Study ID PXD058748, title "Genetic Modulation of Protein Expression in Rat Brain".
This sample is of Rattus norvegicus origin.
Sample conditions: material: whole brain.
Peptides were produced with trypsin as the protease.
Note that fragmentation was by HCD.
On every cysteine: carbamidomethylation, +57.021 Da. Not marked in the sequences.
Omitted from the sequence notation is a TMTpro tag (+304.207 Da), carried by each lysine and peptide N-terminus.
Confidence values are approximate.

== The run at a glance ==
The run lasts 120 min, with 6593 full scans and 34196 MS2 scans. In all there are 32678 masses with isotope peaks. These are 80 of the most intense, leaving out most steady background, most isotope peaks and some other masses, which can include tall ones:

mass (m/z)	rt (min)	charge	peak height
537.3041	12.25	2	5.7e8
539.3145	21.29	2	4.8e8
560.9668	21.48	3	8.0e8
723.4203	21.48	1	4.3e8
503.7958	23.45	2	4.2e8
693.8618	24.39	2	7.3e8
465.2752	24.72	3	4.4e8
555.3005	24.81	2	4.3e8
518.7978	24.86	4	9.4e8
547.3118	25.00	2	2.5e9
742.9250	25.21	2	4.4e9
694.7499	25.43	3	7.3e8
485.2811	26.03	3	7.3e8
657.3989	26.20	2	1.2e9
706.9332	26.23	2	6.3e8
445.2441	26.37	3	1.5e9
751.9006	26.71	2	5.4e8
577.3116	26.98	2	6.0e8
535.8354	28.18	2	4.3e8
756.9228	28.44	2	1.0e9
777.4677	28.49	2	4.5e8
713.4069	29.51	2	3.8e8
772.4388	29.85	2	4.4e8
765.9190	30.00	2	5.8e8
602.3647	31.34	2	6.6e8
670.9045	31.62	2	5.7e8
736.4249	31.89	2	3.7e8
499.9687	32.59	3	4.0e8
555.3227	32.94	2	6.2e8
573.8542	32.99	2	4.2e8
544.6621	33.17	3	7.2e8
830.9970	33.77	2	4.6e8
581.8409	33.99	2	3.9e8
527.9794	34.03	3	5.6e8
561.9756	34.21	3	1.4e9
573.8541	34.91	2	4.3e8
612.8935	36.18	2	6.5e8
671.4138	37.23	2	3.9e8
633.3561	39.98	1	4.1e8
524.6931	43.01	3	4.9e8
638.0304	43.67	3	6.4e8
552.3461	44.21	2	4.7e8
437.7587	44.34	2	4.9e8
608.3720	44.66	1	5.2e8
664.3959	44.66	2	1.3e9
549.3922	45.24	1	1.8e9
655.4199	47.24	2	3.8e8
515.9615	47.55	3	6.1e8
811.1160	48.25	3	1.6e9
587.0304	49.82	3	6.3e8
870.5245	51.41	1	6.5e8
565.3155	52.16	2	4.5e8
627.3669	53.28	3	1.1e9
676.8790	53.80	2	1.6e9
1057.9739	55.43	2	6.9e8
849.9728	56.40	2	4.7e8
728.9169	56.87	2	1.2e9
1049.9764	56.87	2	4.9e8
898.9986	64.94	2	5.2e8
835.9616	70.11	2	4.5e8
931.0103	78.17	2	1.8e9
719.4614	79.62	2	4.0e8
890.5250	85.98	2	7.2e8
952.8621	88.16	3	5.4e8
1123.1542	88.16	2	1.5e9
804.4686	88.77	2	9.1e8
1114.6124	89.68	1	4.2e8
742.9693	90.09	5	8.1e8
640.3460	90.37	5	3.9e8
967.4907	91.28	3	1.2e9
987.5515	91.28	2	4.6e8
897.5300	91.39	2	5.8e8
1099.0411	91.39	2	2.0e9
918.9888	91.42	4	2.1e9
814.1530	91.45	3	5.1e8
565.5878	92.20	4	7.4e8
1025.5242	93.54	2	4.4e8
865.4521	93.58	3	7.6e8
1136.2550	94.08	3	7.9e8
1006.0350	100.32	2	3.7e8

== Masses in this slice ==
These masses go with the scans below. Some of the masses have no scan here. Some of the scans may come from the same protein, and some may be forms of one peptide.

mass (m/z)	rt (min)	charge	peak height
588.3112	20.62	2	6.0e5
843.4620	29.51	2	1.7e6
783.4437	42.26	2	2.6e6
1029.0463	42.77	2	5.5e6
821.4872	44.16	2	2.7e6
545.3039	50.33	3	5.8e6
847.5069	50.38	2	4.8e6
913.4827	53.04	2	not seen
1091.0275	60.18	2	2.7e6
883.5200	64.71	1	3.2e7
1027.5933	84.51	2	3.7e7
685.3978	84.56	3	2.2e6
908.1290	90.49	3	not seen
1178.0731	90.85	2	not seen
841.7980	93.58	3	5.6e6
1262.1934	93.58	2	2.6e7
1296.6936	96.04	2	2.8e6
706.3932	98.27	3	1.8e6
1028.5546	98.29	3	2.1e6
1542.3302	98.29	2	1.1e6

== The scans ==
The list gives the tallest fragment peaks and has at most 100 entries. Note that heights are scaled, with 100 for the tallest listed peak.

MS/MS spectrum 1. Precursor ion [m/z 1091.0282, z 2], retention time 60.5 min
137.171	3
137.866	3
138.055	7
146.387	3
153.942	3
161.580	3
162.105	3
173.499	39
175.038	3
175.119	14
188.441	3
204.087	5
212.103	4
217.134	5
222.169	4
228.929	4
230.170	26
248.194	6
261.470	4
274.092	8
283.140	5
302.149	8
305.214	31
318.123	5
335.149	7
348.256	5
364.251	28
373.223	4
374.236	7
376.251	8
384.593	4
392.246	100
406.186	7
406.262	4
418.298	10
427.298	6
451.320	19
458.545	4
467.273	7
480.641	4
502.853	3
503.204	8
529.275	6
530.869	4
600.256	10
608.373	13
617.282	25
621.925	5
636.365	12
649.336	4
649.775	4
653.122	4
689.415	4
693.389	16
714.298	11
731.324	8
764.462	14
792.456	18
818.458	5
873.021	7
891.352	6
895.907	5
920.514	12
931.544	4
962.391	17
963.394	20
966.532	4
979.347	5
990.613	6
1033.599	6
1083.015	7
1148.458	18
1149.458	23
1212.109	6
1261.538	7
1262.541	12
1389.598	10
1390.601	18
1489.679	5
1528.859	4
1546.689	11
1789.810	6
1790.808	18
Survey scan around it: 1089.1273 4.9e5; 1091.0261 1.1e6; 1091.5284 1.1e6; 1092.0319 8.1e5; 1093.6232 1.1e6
Match: SPFGVQIGEACNPNACR
Estimated probability: 0.99
Other contenders: none
Protein: Filamin B (Flnb, A0A0G2JXT8)
Labelled peaks: y1 at 175.119, y2 at 335.149, y3 at 406.186, y5 at 617.282, y6 at 731.324, y7 at 891.352, y8 at 962.391, y10 at 1148.458, y11 at 1261.538, y12 at 1389.598, y16 at 1789.810, b1 at 392.246, b3 at 636.365, b4 at 693.389, b5 at 792.456, b6 at 920.514, b7 at 1033.599, y2-NH3 at 318.123, y4-NH3 at 503.204, y5-NH3 at 600.256, y6-NH3 at 714.298, a1 at 364.251, a3 at 608.373, a5 at 764.462, int(NP) at 212.103, int(PNA) at 283.140, int(PFG) at 302.149, int(PFGVQ) at 529.275, tag ion at 305.214, y8 isotope at 963.394, y10 isotope at 1149.458

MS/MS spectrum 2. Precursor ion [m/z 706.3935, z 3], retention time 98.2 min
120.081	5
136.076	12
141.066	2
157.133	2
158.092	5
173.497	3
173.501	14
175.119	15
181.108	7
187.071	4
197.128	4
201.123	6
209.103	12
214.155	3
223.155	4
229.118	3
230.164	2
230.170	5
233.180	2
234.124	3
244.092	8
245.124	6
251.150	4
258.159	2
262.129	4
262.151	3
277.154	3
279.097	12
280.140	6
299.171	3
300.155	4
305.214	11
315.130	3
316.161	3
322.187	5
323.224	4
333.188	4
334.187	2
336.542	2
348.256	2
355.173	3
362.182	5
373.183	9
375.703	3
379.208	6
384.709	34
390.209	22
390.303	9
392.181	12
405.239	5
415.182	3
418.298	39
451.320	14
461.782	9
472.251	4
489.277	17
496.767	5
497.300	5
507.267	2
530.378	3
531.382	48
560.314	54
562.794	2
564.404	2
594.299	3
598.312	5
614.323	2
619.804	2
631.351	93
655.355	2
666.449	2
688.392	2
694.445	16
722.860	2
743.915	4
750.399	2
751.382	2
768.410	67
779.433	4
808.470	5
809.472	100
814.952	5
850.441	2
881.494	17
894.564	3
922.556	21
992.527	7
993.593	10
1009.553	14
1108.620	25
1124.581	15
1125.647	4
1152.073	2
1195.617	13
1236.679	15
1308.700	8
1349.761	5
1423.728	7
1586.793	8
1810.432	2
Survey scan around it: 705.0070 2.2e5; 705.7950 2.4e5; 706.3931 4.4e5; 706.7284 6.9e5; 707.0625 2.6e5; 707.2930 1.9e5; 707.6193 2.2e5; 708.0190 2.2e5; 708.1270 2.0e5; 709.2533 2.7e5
Match: LLYDLADQLHAAVGASR
Estimated probability: 0.99
Other contenders: none
Protein: Electron transfer flavoprotein subunit alpha, mitochondrial (Etfa, P13803)
Labelled peaks: y1 at 175.119, y2 at 262.151, y3 at 333.188, y4 at 390.209, y5 at 489.277, y6 at 560.314, y7 at 631.351, y8 at 768.410, y8 2+ at 384.709, y9 at 881.494, y10 at 1009.553, y11 at 1124.581, y11 2+ at 562.794, y12 at 1195.617, y12 2+ at 598.312, y13 at 1308.700, y14 at 1423.728, y15 at 1586.793, y16 2+ at 850.441, b1 at 418.298, b2 at 531.382, b3 at 694.445, b4 at 809.472, b5 at 922.556, b6 at 993.593, b7 at 1108.620, b8 at 1236.679, b9 at 1349.761, b10 2+ at 743.915, b11 2+ at 779.433, b12 2+ at 814.952, y1-NH3 at 158.092, y2-NH3 at 245.124, y3-NH3 at 316.161, y4-NH3 at 373.183, y5-NH3 at 472.251, y7-NH3 at 614.323, y8-H2O at 750.399, y8-NH3 at 751.382, y8-H2O 2+ at 375.703, y10-NH3 at 992.527, y10-NH3 2+ at 496.767, a1 at 390.303, a3 at 666.449, a5 at 894.564, int(HA-CO) at 181.108, int(AD) at 187.071, int(DL-CO) at 201.123, int(HA) at 209.103, int(LH-CO) at 223.155, int(DL) at 229.118, int(DQ) at 244.092, int(LH) at 251.150, int(LY) at 277.154, int(YD) at 279.097, int(HAA) at 280.140, int(AAVG) at 299.171, int(DLA) at 300.155, int(ADQ) at 315.130, int(LHA) at 322.187, int(QLH) at 379.208, int(LYD) at 392.181, int(DLAD) at 415.182, immonium Y at 136.076, tag ion at 305.214

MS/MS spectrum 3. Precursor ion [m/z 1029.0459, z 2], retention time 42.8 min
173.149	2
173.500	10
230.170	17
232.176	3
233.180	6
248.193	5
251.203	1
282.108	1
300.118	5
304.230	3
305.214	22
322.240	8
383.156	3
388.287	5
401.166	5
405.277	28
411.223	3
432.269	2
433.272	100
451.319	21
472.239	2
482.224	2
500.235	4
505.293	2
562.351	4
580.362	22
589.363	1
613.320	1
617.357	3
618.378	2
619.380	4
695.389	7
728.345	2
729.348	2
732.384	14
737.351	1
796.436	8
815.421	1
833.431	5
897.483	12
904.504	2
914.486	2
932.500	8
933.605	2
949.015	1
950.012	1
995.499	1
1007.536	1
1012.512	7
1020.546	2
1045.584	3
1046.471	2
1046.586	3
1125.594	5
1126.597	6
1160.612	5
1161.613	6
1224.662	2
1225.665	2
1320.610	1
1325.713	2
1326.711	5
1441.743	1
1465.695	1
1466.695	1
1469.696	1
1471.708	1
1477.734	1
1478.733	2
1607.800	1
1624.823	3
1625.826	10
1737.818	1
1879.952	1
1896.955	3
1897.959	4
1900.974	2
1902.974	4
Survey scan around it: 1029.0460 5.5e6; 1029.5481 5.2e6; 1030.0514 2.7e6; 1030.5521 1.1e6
Match: QPSDTVLDTTDEK
Estimated probability: 0.99
Other contenders: none
Protein: GPRIN family member 3 (Gprin3, A0ABK0LZG4)
Labelled peaks: y1 at 451.319, y2 at 580.362, y3 at 695.389, y4 at 796.436, y5 at 897.483, y6 at 1012.512, y7 at 1125.594, y8 at 1224.662, y9 at 1325.713, y12 at 1624.823, b1 at 433.272, b3 at 617.357, b4 at 732.384, b5 at 833.431, b6 at 932.500, b7 at 1045.584, b8 at 1160.612, b11 at 1477.734, y2-H2O at 562.351, y12-NH3 at 1607.800, b5-H2O at 815.421, b6-H2O at 914.486, a1 at 405.277, a3 at 589.363, a6 at 904.504, int(PSD-H2O) at 282.108, int(PSD) at 300.118, int(PSDT) at 401.166, int(PSDTV) at 500.235, int(PSDTVL) at 613.320, tag ion at 305.214, b7 isotope at 1046.586, y7 isotope at 1126.597, b8 isotope at 1161.613, y8 isotope at 1225.665, b11 isotope at 1478.733

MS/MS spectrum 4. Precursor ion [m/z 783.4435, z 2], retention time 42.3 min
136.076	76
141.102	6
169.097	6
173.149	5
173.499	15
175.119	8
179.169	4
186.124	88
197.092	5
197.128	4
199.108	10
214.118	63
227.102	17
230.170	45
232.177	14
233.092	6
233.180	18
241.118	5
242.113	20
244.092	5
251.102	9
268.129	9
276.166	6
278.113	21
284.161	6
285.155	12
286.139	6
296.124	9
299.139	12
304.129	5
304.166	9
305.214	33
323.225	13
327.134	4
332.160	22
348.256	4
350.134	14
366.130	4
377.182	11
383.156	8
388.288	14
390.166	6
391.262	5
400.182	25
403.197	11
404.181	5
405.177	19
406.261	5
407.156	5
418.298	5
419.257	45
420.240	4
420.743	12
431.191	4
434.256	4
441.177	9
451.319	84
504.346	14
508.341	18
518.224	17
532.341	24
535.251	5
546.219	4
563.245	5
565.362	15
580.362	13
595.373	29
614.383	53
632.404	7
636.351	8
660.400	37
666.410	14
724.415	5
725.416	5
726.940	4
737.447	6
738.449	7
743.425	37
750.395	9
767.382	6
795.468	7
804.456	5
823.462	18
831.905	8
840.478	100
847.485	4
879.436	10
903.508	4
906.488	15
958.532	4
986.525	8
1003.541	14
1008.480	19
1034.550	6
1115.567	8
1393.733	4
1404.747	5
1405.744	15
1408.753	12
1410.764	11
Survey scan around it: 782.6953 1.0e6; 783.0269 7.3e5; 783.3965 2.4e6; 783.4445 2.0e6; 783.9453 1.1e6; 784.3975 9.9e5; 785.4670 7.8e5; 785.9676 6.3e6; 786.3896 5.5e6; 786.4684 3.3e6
Match: NIQYYEK
Estimated probability: 0.99
Other contenders: none
Protein: Sorting nexin-30 (Snx30, A0A0G2JUF2)
Labelled peaks: y1 at 451.319, y2 at 580.362, y3 at 743.425, y4 at 906.488, y5 at 1034.550, b1 at 419.257, b2 at 532.341, b3 at 660.400, b4 at 823.462, b5 at 986.525, b6 at 1115.567, y3-H2O at 725.416, a1 at 391.262, a2 at 504.346, a3 at 632.404, a4 at 795.468, a5 at 958.532, immonium Y at 136.076, tag ion at 305.214

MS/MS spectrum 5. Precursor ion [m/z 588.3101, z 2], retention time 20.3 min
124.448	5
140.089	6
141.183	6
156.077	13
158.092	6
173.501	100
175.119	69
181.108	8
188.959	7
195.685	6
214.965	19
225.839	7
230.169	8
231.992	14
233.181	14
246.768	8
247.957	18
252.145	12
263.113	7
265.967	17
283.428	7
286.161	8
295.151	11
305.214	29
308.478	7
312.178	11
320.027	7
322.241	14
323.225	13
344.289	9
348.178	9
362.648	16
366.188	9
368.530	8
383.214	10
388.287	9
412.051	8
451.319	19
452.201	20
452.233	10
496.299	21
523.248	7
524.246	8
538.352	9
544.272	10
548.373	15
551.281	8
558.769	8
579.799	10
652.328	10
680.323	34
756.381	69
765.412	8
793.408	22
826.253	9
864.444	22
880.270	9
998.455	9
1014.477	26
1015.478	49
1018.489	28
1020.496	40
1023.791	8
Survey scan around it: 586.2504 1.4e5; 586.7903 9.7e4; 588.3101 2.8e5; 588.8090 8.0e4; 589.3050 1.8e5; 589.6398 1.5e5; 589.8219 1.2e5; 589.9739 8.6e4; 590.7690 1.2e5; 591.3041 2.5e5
Match: DMELAHR
Estimated probability: 0.99
Other contenders: none
Protein: Rho guanine nucleotide exchange factor 11 (Arhgef11, Q9ES67)
Labelled peaks: y1 at 175.119, y2 at 312.178, y3 at 383.214, y4 at 496.299, y6 at 756.381, b2 at 551.281, b3 at 680.323, b4 at 793.408, b5 at 864.444, y1-NH3 at 158.092, y2-NH3 at 295.151, y3-NH3 at 366.188, a3 at 652.328, a4 at 765.412, prec-NH3 2+ at 579.799, tag ion at 305.214

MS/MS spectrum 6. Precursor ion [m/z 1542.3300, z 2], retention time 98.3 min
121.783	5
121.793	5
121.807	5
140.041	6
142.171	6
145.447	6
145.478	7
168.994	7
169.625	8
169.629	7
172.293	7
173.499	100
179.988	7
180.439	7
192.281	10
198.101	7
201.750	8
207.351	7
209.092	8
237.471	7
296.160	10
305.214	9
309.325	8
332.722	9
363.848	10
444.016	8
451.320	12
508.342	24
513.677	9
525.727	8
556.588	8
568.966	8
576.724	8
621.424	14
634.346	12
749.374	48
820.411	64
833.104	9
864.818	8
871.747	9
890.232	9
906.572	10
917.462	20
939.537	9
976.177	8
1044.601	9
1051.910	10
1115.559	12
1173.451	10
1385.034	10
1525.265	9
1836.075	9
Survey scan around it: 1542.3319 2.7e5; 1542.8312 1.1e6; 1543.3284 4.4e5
Match: SGQGDAPPTPPTPVDLDLDWVLGK
Estimated probability: 0.90
Other contenders: none
Protein: Phosphoribosylformylglycinamidine synthase (Pfas, D4AB17)
Labelled peaks: y1 at 451.320, y2 at 508.342, y3 at 621.424, y5 at 906.572, b4 at 634.346, b5 at 749.374, b6 at 820.411, b7 at 917.462, b9 at 1115.559, int(PPT) at 296.160, tag ion at 305.214

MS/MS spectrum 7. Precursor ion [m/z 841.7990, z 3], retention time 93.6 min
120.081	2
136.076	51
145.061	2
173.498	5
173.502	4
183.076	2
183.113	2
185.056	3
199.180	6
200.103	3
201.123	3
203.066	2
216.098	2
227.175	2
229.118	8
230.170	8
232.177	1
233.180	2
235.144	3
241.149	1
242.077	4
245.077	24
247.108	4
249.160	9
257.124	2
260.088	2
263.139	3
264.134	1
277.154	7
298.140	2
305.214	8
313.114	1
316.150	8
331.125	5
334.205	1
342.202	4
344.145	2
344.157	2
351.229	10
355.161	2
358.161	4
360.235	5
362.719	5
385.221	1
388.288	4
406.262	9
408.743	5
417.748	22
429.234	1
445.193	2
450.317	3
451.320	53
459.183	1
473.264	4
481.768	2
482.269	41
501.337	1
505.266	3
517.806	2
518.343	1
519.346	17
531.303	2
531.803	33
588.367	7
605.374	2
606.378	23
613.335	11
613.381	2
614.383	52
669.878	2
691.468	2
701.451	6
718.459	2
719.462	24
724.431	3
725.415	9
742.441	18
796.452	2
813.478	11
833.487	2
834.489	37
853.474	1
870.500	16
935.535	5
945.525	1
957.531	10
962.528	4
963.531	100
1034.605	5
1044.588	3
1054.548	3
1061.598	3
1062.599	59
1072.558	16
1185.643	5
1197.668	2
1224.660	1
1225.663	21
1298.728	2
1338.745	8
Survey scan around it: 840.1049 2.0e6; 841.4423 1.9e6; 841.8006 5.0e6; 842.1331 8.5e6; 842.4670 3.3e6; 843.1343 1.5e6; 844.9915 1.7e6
Match: TLSLDEVYLIDSGAQYK
Estimated probability: 0.99
Other contenders: none
Protein: Xaa-Pro aminopeptidase 1 (Xpnpep1, O54975)
Labelled peaks: y1 at 451.320, y2 at 614.383, y3 at 742.441, y4 at 813.478, y5 at 870.500, y6 at 957.531, y7 at 1072.558, y8 at 1185.643, y9 at 1298.728, b1 at 406.262, b2 at 519.346, b3 at 606.378, b4 at 719.462, b5 at 834.489, b6 at 963.531, b7 at 1062.599, b8 at 1225.663, b9 at 1338.745, y3-H2O at 724.431, y3-NH3 at 725.415, y4-NH3 at 796.452, y5-NH3 at 853.474, y7-H2O at 1054.548, b2-H2O at 501.337, b3-H2O at 588.367, b4-H2O at 701.451, b6-H2O at 945.525, b7-H2O at 1044.588, a4 at 691.468, a6 at 935.535, a7 at 1034.605, a8 at 1197.668, int(SG) at 145.061, int(LS-H2O) at 183.113, int(DS-H2O) at 185.056, int(LI-CO) at 199.180, int(AQ) at 200.103, int(LS) at 201.123, int(DS) at 203.066, int(SGA) at 216.098, int(LI) at 227.175, int(LD) at 229.118, int(VY-CO) at 235.144, int(DSG-H2O) at 242.077, int(DE) at 245.077, int(YL-CO) at 249.160, int(GAQ) at 257.124, int(DSG) at 260.088, int(VY) at 263.139, int(YL) at 277.154, int(SLD-H2O) at 298.140, int(SLD) at 316.150, int(DSGA) at 331.125, int(LID) at 342.202, int(DEV) at 344.145, int(SGAQ) at 344.157, int(LDE) at 358.161, int(LSLD) at 429.234, int(SLDE) at 445.193, int(EVYL) at 505.266, immonium Y at 136.076, tag ion at 305.214

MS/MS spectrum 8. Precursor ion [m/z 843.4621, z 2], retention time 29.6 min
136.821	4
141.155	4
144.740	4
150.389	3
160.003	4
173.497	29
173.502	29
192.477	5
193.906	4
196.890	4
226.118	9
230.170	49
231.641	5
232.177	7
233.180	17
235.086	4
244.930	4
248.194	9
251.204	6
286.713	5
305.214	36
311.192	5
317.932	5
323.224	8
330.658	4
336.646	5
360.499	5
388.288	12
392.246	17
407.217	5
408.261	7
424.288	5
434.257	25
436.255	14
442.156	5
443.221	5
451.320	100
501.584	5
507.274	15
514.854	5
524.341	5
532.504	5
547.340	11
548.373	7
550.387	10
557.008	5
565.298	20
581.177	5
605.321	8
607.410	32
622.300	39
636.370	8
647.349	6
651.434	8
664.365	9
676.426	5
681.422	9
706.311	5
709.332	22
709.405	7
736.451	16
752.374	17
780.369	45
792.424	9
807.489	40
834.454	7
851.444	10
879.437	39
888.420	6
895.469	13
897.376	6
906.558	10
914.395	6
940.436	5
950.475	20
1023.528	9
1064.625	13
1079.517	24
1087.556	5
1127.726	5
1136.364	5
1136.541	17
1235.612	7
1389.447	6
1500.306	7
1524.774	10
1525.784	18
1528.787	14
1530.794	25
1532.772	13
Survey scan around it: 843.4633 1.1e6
Match: SDDSAVAEGVK
Estimated probability: 0.99
Other contenders: none
Protein: AT-rich interactive domain-containing protein 4A (Arid4a, A0A0G2K094)
Labelled peaks: y1 at 451.320, y2 at 550.387, y3 at 607.410, y4 at 736.451, y5 at 807.489, y6 at 906.558, y8 at 1064.625, b1 at 392.246, b2 at 507.274, b3 at 622.300, b4 at 709.332, b5 at 780.369, b6 at 879.437, b7 at 950.475, b8 at 1079.517, b9 at 1136.541, b10 at 1235.612, a5 at 752.374, a6 at 851.444, prec-H2O 2+ at 834.454, tag ion at 305.214
Probably co-isolated: MEVQGEEEK (2+), giving b2 at 565.298, b3 at 664.365, y3 at 709.405, b4 at 792.424, y5 at 895.469, y6 at 1023.528

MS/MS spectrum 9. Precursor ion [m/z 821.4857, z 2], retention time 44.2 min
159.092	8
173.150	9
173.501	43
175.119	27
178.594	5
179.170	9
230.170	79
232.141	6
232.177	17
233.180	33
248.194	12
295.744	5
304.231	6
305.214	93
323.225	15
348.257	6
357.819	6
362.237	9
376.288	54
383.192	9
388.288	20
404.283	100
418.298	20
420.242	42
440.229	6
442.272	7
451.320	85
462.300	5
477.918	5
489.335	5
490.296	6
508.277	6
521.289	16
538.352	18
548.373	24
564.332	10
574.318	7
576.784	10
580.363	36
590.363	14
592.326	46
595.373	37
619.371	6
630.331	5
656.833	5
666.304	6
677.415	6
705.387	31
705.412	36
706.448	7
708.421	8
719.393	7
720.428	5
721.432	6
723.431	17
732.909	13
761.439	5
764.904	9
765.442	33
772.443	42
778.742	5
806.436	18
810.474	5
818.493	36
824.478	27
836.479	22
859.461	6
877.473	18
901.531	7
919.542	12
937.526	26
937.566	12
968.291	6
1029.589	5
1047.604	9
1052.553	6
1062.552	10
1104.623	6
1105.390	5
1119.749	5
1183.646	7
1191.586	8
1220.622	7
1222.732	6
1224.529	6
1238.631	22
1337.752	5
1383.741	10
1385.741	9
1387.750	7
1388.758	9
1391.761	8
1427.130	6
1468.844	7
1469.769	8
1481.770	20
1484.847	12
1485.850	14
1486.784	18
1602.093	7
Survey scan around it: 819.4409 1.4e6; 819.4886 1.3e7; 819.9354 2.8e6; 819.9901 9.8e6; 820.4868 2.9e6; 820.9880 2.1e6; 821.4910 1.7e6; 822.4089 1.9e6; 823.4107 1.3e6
Match: DTALLTQGSK
Estimated probability: 0.99
Other contenders: none
Protein: Rho GTPase-activating protein 20 (Arhgap20, Q6REY9)
Labelled peaks: y1 at 451.320, y2 at 538.352, y3 at 595.373, y4 at 723.431, y5 at 824.478, y6 at 937.566, y9 at 1222.732, b1 at 420.242, b2 at 521.289, b3 at 592.326, b4 at 705.412, b5 at 818.493, b6 at 919.542, b7 at 1047.604, b8 at 1104.623, b3-H2O at 574.318, b6-H2O at 901.531, b7-H2O at 1029.589, a3 at 564.332, a4 at 677.415, tag ion at 305.214

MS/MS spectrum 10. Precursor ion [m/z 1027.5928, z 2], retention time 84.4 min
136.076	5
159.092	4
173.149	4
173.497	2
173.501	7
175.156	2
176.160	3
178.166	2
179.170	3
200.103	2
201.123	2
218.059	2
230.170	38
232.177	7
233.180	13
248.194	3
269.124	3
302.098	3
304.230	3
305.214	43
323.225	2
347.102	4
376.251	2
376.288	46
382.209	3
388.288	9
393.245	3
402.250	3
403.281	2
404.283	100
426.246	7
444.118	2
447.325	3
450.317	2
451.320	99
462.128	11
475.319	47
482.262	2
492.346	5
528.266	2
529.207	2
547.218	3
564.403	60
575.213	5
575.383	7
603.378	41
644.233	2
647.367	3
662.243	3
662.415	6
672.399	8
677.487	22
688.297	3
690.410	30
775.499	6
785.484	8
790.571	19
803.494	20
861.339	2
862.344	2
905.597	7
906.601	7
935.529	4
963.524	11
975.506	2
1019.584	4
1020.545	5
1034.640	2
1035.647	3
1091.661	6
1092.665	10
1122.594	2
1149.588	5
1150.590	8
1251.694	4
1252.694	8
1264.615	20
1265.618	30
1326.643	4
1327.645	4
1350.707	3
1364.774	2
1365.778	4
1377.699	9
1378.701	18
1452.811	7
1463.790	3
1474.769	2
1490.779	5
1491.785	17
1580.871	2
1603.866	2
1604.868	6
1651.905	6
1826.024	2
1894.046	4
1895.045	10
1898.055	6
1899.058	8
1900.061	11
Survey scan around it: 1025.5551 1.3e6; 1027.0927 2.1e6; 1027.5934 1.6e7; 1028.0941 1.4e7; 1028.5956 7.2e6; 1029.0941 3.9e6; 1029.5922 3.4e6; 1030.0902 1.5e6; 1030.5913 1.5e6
Match: VAQSLCGEDLIIK
Estimated probability: 0.99
Other contenders: none
Protein: TAR DNA-binding protein 43 (Tardbp, A0A8I6GLU8)
Labelled peaks: y1 at 451.320, y2 at 564.403, y3 at 677.487, y4 at 790.571, y5 at 905.597, y6 at 1034.640, y7 at 1091.661, y8 at 1251.694, y9 at 1364.774, b1 at 404.283, b2 at 475.319, b3 at 603.378, b4 at 690.410, b5 at 803.494, b6 at 963.524, b7 at 1020.545, b8 at 1149.588, b9 at 1264.615, b10 at 1377.699, b11 at 1490.779, b12 at 1603.866, b4-H2O at 672.399, b5-H2O at 785.484, a1 at 376.288, a2 at 447.325, a3 at 575.383, a4 at 662.415, a5 at 775.499, a6 at 935.529, int(AQ) at 200.103, int(SL) at 201.123, int(CG) at 218.059, int(GED) at 302.098, int(CGE) at 347.102, int(CGED) at 462.128, tag ion at 305.214, y5 isotope at 906.601, b9 isotope at 1265.618

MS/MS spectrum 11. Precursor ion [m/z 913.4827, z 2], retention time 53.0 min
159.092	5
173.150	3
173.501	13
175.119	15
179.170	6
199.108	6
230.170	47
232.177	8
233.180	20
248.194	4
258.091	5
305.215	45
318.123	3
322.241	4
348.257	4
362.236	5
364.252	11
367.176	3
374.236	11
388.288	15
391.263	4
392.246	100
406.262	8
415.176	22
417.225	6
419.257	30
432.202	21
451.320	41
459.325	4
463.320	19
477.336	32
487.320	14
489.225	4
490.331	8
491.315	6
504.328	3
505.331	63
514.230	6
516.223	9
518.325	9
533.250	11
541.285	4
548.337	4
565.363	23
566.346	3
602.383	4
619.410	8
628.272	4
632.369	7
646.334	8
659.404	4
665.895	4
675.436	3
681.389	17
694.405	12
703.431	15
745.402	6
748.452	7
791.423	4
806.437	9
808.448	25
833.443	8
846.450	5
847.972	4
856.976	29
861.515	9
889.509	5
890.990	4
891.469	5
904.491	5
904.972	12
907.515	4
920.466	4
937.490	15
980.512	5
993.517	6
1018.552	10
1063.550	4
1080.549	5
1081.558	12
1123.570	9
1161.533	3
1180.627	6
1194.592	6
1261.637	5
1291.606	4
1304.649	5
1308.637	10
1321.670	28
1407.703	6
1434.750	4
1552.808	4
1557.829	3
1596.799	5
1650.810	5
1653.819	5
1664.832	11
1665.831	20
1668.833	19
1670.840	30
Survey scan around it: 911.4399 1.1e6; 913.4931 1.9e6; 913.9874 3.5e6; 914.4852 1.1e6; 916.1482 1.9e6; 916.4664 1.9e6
Match: NVNNSFTVITPCR
Estimated probability: 0.99
Other contenders: none
Protein: Diacylglycerol kinase (Dgkd, A0ABK0M875)
Labelled peaks: y1 at 175.119, y3 at 432.202, y4 at 533.250, y5 at 646.334, y6 at 745.402, y7 at 846.450, y8 at 993.517, y9 at 1080.549, y10 at 1194.592, y11 at 1308.637, y12 at 1407.703, b1 at 419.257, b2 at 518.325, b3 at 632.369, b5 at 833.443, b6 at 980.512, b7 at 1081.558, b8 at 1180.627, y2-NH3 at 318.123, y3-NH3 at 415.176, y4-NH3 at 516.223, y11-NH3 at 1291.606, b7-H2O at 1063.550, a1 at 391.263, a2 at 490.331, prec-NH3 2+ at 904.972, tag ion at 305.215
Probably co-isolated: SLPTWENENK (2+), giving y1 at 451.320, b2 at 505.331, y2 at 565.363, b3 at 602.383, y3 at 694.405, b4 at 703.431, y4 at 808.448, b5 at 889.509, y5 at 937.490, b6 at 1018.552, y6 at 1123.570, b8 at 1261.637, y8 at 1321.670, y9 at 1434.750

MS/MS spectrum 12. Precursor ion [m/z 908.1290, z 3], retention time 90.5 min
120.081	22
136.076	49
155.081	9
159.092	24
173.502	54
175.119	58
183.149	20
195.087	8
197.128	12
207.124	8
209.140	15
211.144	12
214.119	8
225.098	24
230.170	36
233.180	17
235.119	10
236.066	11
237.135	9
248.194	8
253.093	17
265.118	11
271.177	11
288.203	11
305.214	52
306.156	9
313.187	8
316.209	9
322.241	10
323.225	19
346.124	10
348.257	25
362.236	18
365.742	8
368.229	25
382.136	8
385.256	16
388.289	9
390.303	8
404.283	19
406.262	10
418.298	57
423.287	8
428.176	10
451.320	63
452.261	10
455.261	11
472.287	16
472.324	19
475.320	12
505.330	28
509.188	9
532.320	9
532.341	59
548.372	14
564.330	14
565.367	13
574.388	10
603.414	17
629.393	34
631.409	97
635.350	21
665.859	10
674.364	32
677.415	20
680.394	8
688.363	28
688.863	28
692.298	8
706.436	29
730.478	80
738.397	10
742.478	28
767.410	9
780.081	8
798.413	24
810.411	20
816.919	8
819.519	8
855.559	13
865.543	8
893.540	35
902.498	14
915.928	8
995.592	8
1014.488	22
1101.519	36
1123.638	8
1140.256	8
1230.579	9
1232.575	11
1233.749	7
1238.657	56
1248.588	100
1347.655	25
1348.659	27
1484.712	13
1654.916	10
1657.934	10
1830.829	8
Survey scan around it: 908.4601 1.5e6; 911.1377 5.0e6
Match: LNVVYTEDHVFSSEYYSPLR
Estimated probability: 0.99
Other contenders: none
Protein: Ras GTPase-activating protein 3 (Rasa3, Q9QYJ2)
Labelled peaks: y1 at 175.119, y2 at 288.203, y3 at 385.256, y4 at 472.287, y5 at 635.350, y6 at 798.413, y8 at 1014.488, y9 at 1101.519, y10 at 1248.588, y11 at 1347.655, y12 at 1484.712, b1 at 418.298, b2 at 532.341, b3 at 631.409, b4 at 730.478, b5 at 893.540, b7 at 1123.638, b8 at 1238.657, b9 2+ at 688.363, y2-NH3 at 271.177, y3-NH3 at 368.229, y4-NH3 at 455.261, y10-H2O at 1230.579, a1 at 390.303, a3 at 603.414, a5 at 865.543, int(PL-CO) at 183.149, int(HV-CO) at 209.140, int(PL) at 211.144, int(NV) at 214.119, int(DH-CO) at 225.098, int(HV) at 237.135, int(DH) at 253.093, int(YT) at 265.118, int(NVV) at 313.187, int(TED) at 346.124, int(EDH) at 382.136, int(YTED) at 509.188, immonium F at 120.081, immonium Y at 136.076, tag ion at 305.214, b9 2+ isotope at 688.863, y11 isotope at 1348.659

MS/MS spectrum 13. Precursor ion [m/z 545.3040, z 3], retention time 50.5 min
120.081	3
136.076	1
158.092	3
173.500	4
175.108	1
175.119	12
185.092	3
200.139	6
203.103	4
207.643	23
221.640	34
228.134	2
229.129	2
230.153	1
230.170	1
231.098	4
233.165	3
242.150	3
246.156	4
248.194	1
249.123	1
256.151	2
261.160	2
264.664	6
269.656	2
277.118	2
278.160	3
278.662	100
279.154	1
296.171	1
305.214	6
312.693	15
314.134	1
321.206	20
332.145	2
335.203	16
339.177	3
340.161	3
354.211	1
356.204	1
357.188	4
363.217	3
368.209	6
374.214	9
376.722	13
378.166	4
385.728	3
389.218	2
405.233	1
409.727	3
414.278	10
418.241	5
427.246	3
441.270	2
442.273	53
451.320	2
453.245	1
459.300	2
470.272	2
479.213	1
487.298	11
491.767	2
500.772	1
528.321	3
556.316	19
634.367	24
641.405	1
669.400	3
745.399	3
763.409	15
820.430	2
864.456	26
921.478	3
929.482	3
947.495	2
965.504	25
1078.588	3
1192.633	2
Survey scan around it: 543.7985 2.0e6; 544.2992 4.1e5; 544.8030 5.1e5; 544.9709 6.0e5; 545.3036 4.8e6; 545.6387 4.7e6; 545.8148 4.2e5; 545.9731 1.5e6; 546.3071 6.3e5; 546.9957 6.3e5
Match: HNLTTEFLQAR
Estimated probability: 0.99
Other contenders: none
Protein: Chloride channel protein (Clcn6, A6IU39)
Labelled peaks: y1 at 175.119, y2 at 246.156, y3 at 374.214, y4 at 487.298, y5 at 634.367, y6 at 763.409, y7 at 864.456, y8 at 965.504, y9 at 1078.588, y10 at 1192.633, b1 at 442.273, b1 2+ at 221.640, b2 at 556.316, b2 2+ at 278.662, b3 at 669.400, b3 2+ at 335.203, b4 2+ at 385.728, b6 2+ at 500.772, y1-NH3 at 158.092, y2-NH3 at 229.129, y3-H2O at 356.204, y3-NH3 at 357.188, y4-NH3 at 470.272, y6-H2O at 745.399, y8-H2O at 947.495, b2-H2O 2+ at 269.656, b4-H2O 2+ at 376.722, b5-H2O 2+ at 427.246, b6-H2O 2+ at 491.767, a1 at 414.278, a2 at 528.321, a3 at 641.405, int(TT-CO) at 175.108, int(TT-H2O) at 185.092, int(NL-CO) at 200.139, int(TT) at 203.103, int(NL) at 228.134, int(TE) at 231.098, int(FL-CO) at 233.165, int(LQ) at 242.150, int(EF-CO) at 249.123, int(FL) at 261.160, int(EF) at 277.118, int(TTE-H2O) at 314.134, int(TTE) at 332.145, int(TEF) at 378.166, int(FLQ) at 389.218, int(TTEF) at 479.213, immonium F at 120.081, tag ion at 305.214

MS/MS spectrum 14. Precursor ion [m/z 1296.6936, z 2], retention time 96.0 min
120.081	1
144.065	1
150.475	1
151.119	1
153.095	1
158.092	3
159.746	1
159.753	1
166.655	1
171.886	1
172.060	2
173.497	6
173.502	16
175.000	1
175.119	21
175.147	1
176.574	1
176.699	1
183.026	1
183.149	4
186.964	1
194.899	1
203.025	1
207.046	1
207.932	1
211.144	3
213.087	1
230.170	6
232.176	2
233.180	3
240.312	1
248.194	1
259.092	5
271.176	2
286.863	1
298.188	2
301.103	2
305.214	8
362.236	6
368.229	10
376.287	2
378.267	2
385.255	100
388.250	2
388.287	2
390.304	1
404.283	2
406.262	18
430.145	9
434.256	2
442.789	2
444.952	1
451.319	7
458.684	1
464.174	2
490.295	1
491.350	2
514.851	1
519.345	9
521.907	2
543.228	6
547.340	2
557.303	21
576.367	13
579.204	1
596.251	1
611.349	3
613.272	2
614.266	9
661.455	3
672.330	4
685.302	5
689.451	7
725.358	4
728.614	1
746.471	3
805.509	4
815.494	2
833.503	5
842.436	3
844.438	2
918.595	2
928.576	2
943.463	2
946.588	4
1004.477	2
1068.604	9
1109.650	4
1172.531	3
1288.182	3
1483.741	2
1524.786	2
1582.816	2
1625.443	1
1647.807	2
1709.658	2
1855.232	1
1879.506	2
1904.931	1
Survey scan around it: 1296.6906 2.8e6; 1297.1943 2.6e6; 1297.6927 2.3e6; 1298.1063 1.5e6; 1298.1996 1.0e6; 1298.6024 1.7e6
Match: TLGLGSLYGENDLLGLDGDPLR
Estimated probability: 0.99
Other contenders: none
Protein: Rho guanine nucleotide exchange factor 11 (Arhgef11, Q9ES67)
Labelled peaks: y1 at 175.119, y3 at 385.255, y5 at 557.303, y6 at 672.330, y8 at 842.436, y10 at 1068.604, y14 at 1483.741, b1 at 406.262, b2 at 519.345, b3 at 576.367, b4 at 689.451, b5 at 746.471, b6 at 833.503, b7 at 946.588, b8 at 1109.650, b12 at 1524.786, y1-NH3 at 158.092, y2-NH3 at 271.176, y3-NH3 at 368.229, y18-H2O 2+ at 943.463, b6-H2O at 815.494, b7-H2O at 928.576, a1 at 378.267, a2 at 491.350, a4 at 661.455, a6 at 805.509, a7 at 918.595, prec-NH3 2+ at 1288.182, int(PL-CO) at 183.149, int(PL) at 211.144, int(DP) at 213.087, int(YGEN) at 464.174, tag ion at 305.214

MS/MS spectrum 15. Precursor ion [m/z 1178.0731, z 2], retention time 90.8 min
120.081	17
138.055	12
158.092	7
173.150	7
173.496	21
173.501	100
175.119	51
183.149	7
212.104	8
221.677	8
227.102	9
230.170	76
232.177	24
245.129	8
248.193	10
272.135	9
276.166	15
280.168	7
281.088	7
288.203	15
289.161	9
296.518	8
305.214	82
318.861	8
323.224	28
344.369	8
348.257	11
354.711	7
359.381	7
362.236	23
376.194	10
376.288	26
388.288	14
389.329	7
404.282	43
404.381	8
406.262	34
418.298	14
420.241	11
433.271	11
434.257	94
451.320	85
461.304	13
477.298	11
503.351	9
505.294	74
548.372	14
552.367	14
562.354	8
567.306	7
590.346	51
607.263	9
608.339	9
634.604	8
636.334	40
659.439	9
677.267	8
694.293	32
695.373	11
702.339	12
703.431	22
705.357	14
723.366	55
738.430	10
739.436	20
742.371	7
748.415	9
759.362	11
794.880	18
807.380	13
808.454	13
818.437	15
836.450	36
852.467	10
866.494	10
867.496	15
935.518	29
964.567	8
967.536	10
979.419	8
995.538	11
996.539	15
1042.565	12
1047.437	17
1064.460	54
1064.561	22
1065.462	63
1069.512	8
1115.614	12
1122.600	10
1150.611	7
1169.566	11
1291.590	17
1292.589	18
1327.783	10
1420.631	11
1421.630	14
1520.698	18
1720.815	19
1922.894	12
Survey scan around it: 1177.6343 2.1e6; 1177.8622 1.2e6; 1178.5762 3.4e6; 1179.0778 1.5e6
Match: EAMSLVENLPCISCASNR
Estimated probability: 0.99
Other contenders: none
Protein: Plexin-B2 (Plxnb2, A6K7K6)
Labelled peaks: y1 at 175.119, y2 at 289.161, y3 at 376.194, y5 at 607.263, y6 at 694.293, y7 at 807.380, y9 at 1064.460, y11 at 1291.590, y12 at 1420.631, b1 at 434.257, b2 at 505.294, b3 at 636.334, b4 at 723.366, b5 at 836.450, b6 at 935.518, b7 at 1064.561, y1-NH3 at 158.092, y2-NH3 at 272.135, y6-NH3 at 677.267, y9-NH3 at 1047.437, b4-H2O at 705.357, b5-H2O at 818.437, a1 at 406.262, a2 at 477.298, a3 at 608.339, a4 at 695.373, a5 at 808.454, prec-NH3 2+ at 1169.566, tag ion at 305.214, y9 isotope at 1065.462, y11 isotope at 1292.589, y12 isotope at 1421.630

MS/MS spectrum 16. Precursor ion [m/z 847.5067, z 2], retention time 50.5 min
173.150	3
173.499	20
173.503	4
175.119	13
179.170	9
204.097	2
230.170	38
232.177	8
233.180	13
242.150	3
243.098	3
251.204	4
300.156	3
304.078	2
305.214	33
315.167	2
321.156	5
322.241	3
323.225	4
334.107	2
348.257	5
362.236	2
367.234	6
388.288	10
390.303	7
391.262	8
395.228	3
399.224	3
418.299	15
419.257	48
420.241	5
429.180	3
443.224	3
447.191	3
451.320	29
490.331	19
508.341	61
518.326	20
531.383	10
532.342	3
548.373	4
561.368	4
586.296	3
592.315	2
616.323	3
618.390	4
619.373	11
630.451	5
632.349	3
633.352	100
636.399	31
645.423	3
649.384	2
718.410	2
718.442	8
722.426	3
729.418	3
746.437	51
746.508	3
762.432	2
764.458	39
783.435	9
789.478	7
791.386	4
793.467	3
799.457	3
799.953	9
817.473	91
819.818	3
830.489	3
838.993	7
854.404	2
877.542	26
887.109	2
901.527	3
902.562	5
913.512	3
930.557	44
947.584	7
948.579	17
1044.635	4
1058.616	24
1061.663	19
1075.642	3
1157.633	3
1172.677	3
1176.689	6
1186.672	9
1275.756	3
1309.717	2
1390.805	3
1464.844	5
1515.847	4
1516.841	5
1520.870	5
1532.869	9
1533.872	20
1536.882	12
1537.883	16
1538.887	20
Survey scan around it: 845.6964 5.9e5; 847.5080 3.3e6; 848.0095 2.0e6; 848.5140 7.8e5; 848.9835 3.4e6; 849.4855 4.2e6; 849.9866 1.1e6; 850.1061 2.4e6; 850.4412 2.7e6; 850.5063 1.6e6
Match: NVDLAIQQGK
Estimated probability: 0.99
Other contenders: none
Protein: DmX-like protein 1 (Dmxl1, A0A8I5ZU67)
Labelled peaks: y1 at 451.320, y2 at 508.341, y3 at 636.399, y4 at 764.458, y5 at 877.542, y6 at 948.579, y7 at 1061.663, y8 at 1176.689, y9 at 1275.756, b1 at 419.257, b2 at 518.326, b3 at 633.352, b4 at 746.437, b5 at 817.473, b6 at 930.557, b7 at 1058.616, b8 at 1186.672, y3-H2O at 618.390, y3-NH3 at 619.373, y7-NH3 at 1044.635, b3-NH3 at 616.323, b5-H2O at 799.457, a1 at 391.262, a2 at 490.331, a4 at 718.442, a5 at 789.478, a6 at 902.562, prec-NH3 2+ at 838.993, int(IQ) at 242.150, int(DLA) at 300.156, int(VDLA) at 399.224, tag ion at 305.214

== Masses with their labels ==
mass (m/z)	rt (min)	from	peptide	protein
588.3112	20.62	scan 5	DMELAHR	Arhgef11
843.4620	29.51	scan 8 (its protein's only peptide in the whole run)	SDDSAVAEGVK	Arid4a (rests on one peptide)
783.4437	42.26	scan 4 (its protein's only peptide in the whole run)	NIQYYEK	Snx30 (rests on one peptide)
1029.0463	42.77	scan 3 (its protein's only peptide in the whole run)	QPSDTVLDTTDEK	Gprin3 (rests on one peptide)
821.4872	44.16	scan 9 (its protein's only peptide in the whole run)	DTALLTQGSK	Arhgap20 (rests on one peptide)
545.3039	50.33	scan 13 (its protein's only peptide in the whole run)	HNLTTEFLQAR	Clcn6 (rests on one peptide)
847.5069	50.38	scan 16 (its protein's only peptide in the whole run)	NVDLAIQQGK	Dmxl1 (rests on one peptide)
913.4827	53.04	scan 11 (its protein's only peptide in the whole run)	NVNNSFTVITPCR	Dgkd (rests on one peptide)
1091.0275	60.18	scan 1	SPFGVQIGEACNPNACR	Flnb
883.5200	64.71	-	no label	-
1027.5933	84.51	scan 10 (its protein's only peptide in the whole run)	VAQSLCGEDLIIK	Tardbp (rests on one peptide)
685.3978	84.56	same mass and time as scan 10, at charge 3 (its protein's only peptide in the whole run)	VAQSLCGEDLIIK	Tardbp (rests on one peptide)
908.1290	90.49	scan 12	LNVVYTEDHVFSSEYYSPLR	Rasa3
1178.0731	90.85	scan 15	EAMSLVENLPCISCASNR	Plxnb2
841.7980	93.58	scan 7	TLSLDEVYLIDSGAQYK	Xpnpep1
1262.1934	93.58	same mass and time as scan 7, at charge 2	TLSLDEVYLIDSGAQYK	Xpnpep1
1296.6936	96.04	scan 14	TLGLGSLYGENDLLGLDGDPLR	Arhgef11
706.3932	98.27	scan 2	LLYDLADQLHAAVGASR	Etfa
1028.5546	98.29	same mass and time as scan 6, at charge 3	SGQGDAPPTPPTPVDLDLDWVLGK	Pfas
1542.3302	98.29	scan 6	SGQGDAPPTPPTPVDLDLDWVLGK	Pfas

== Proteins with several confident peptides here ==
- Scans 5 and 14: 2 peptides of Rho guanine nucleotide exchange factor 11 (Arhgef11, Q9ES67). These scans cover residues 441-462 and 1446-1452 of its 1527 residues.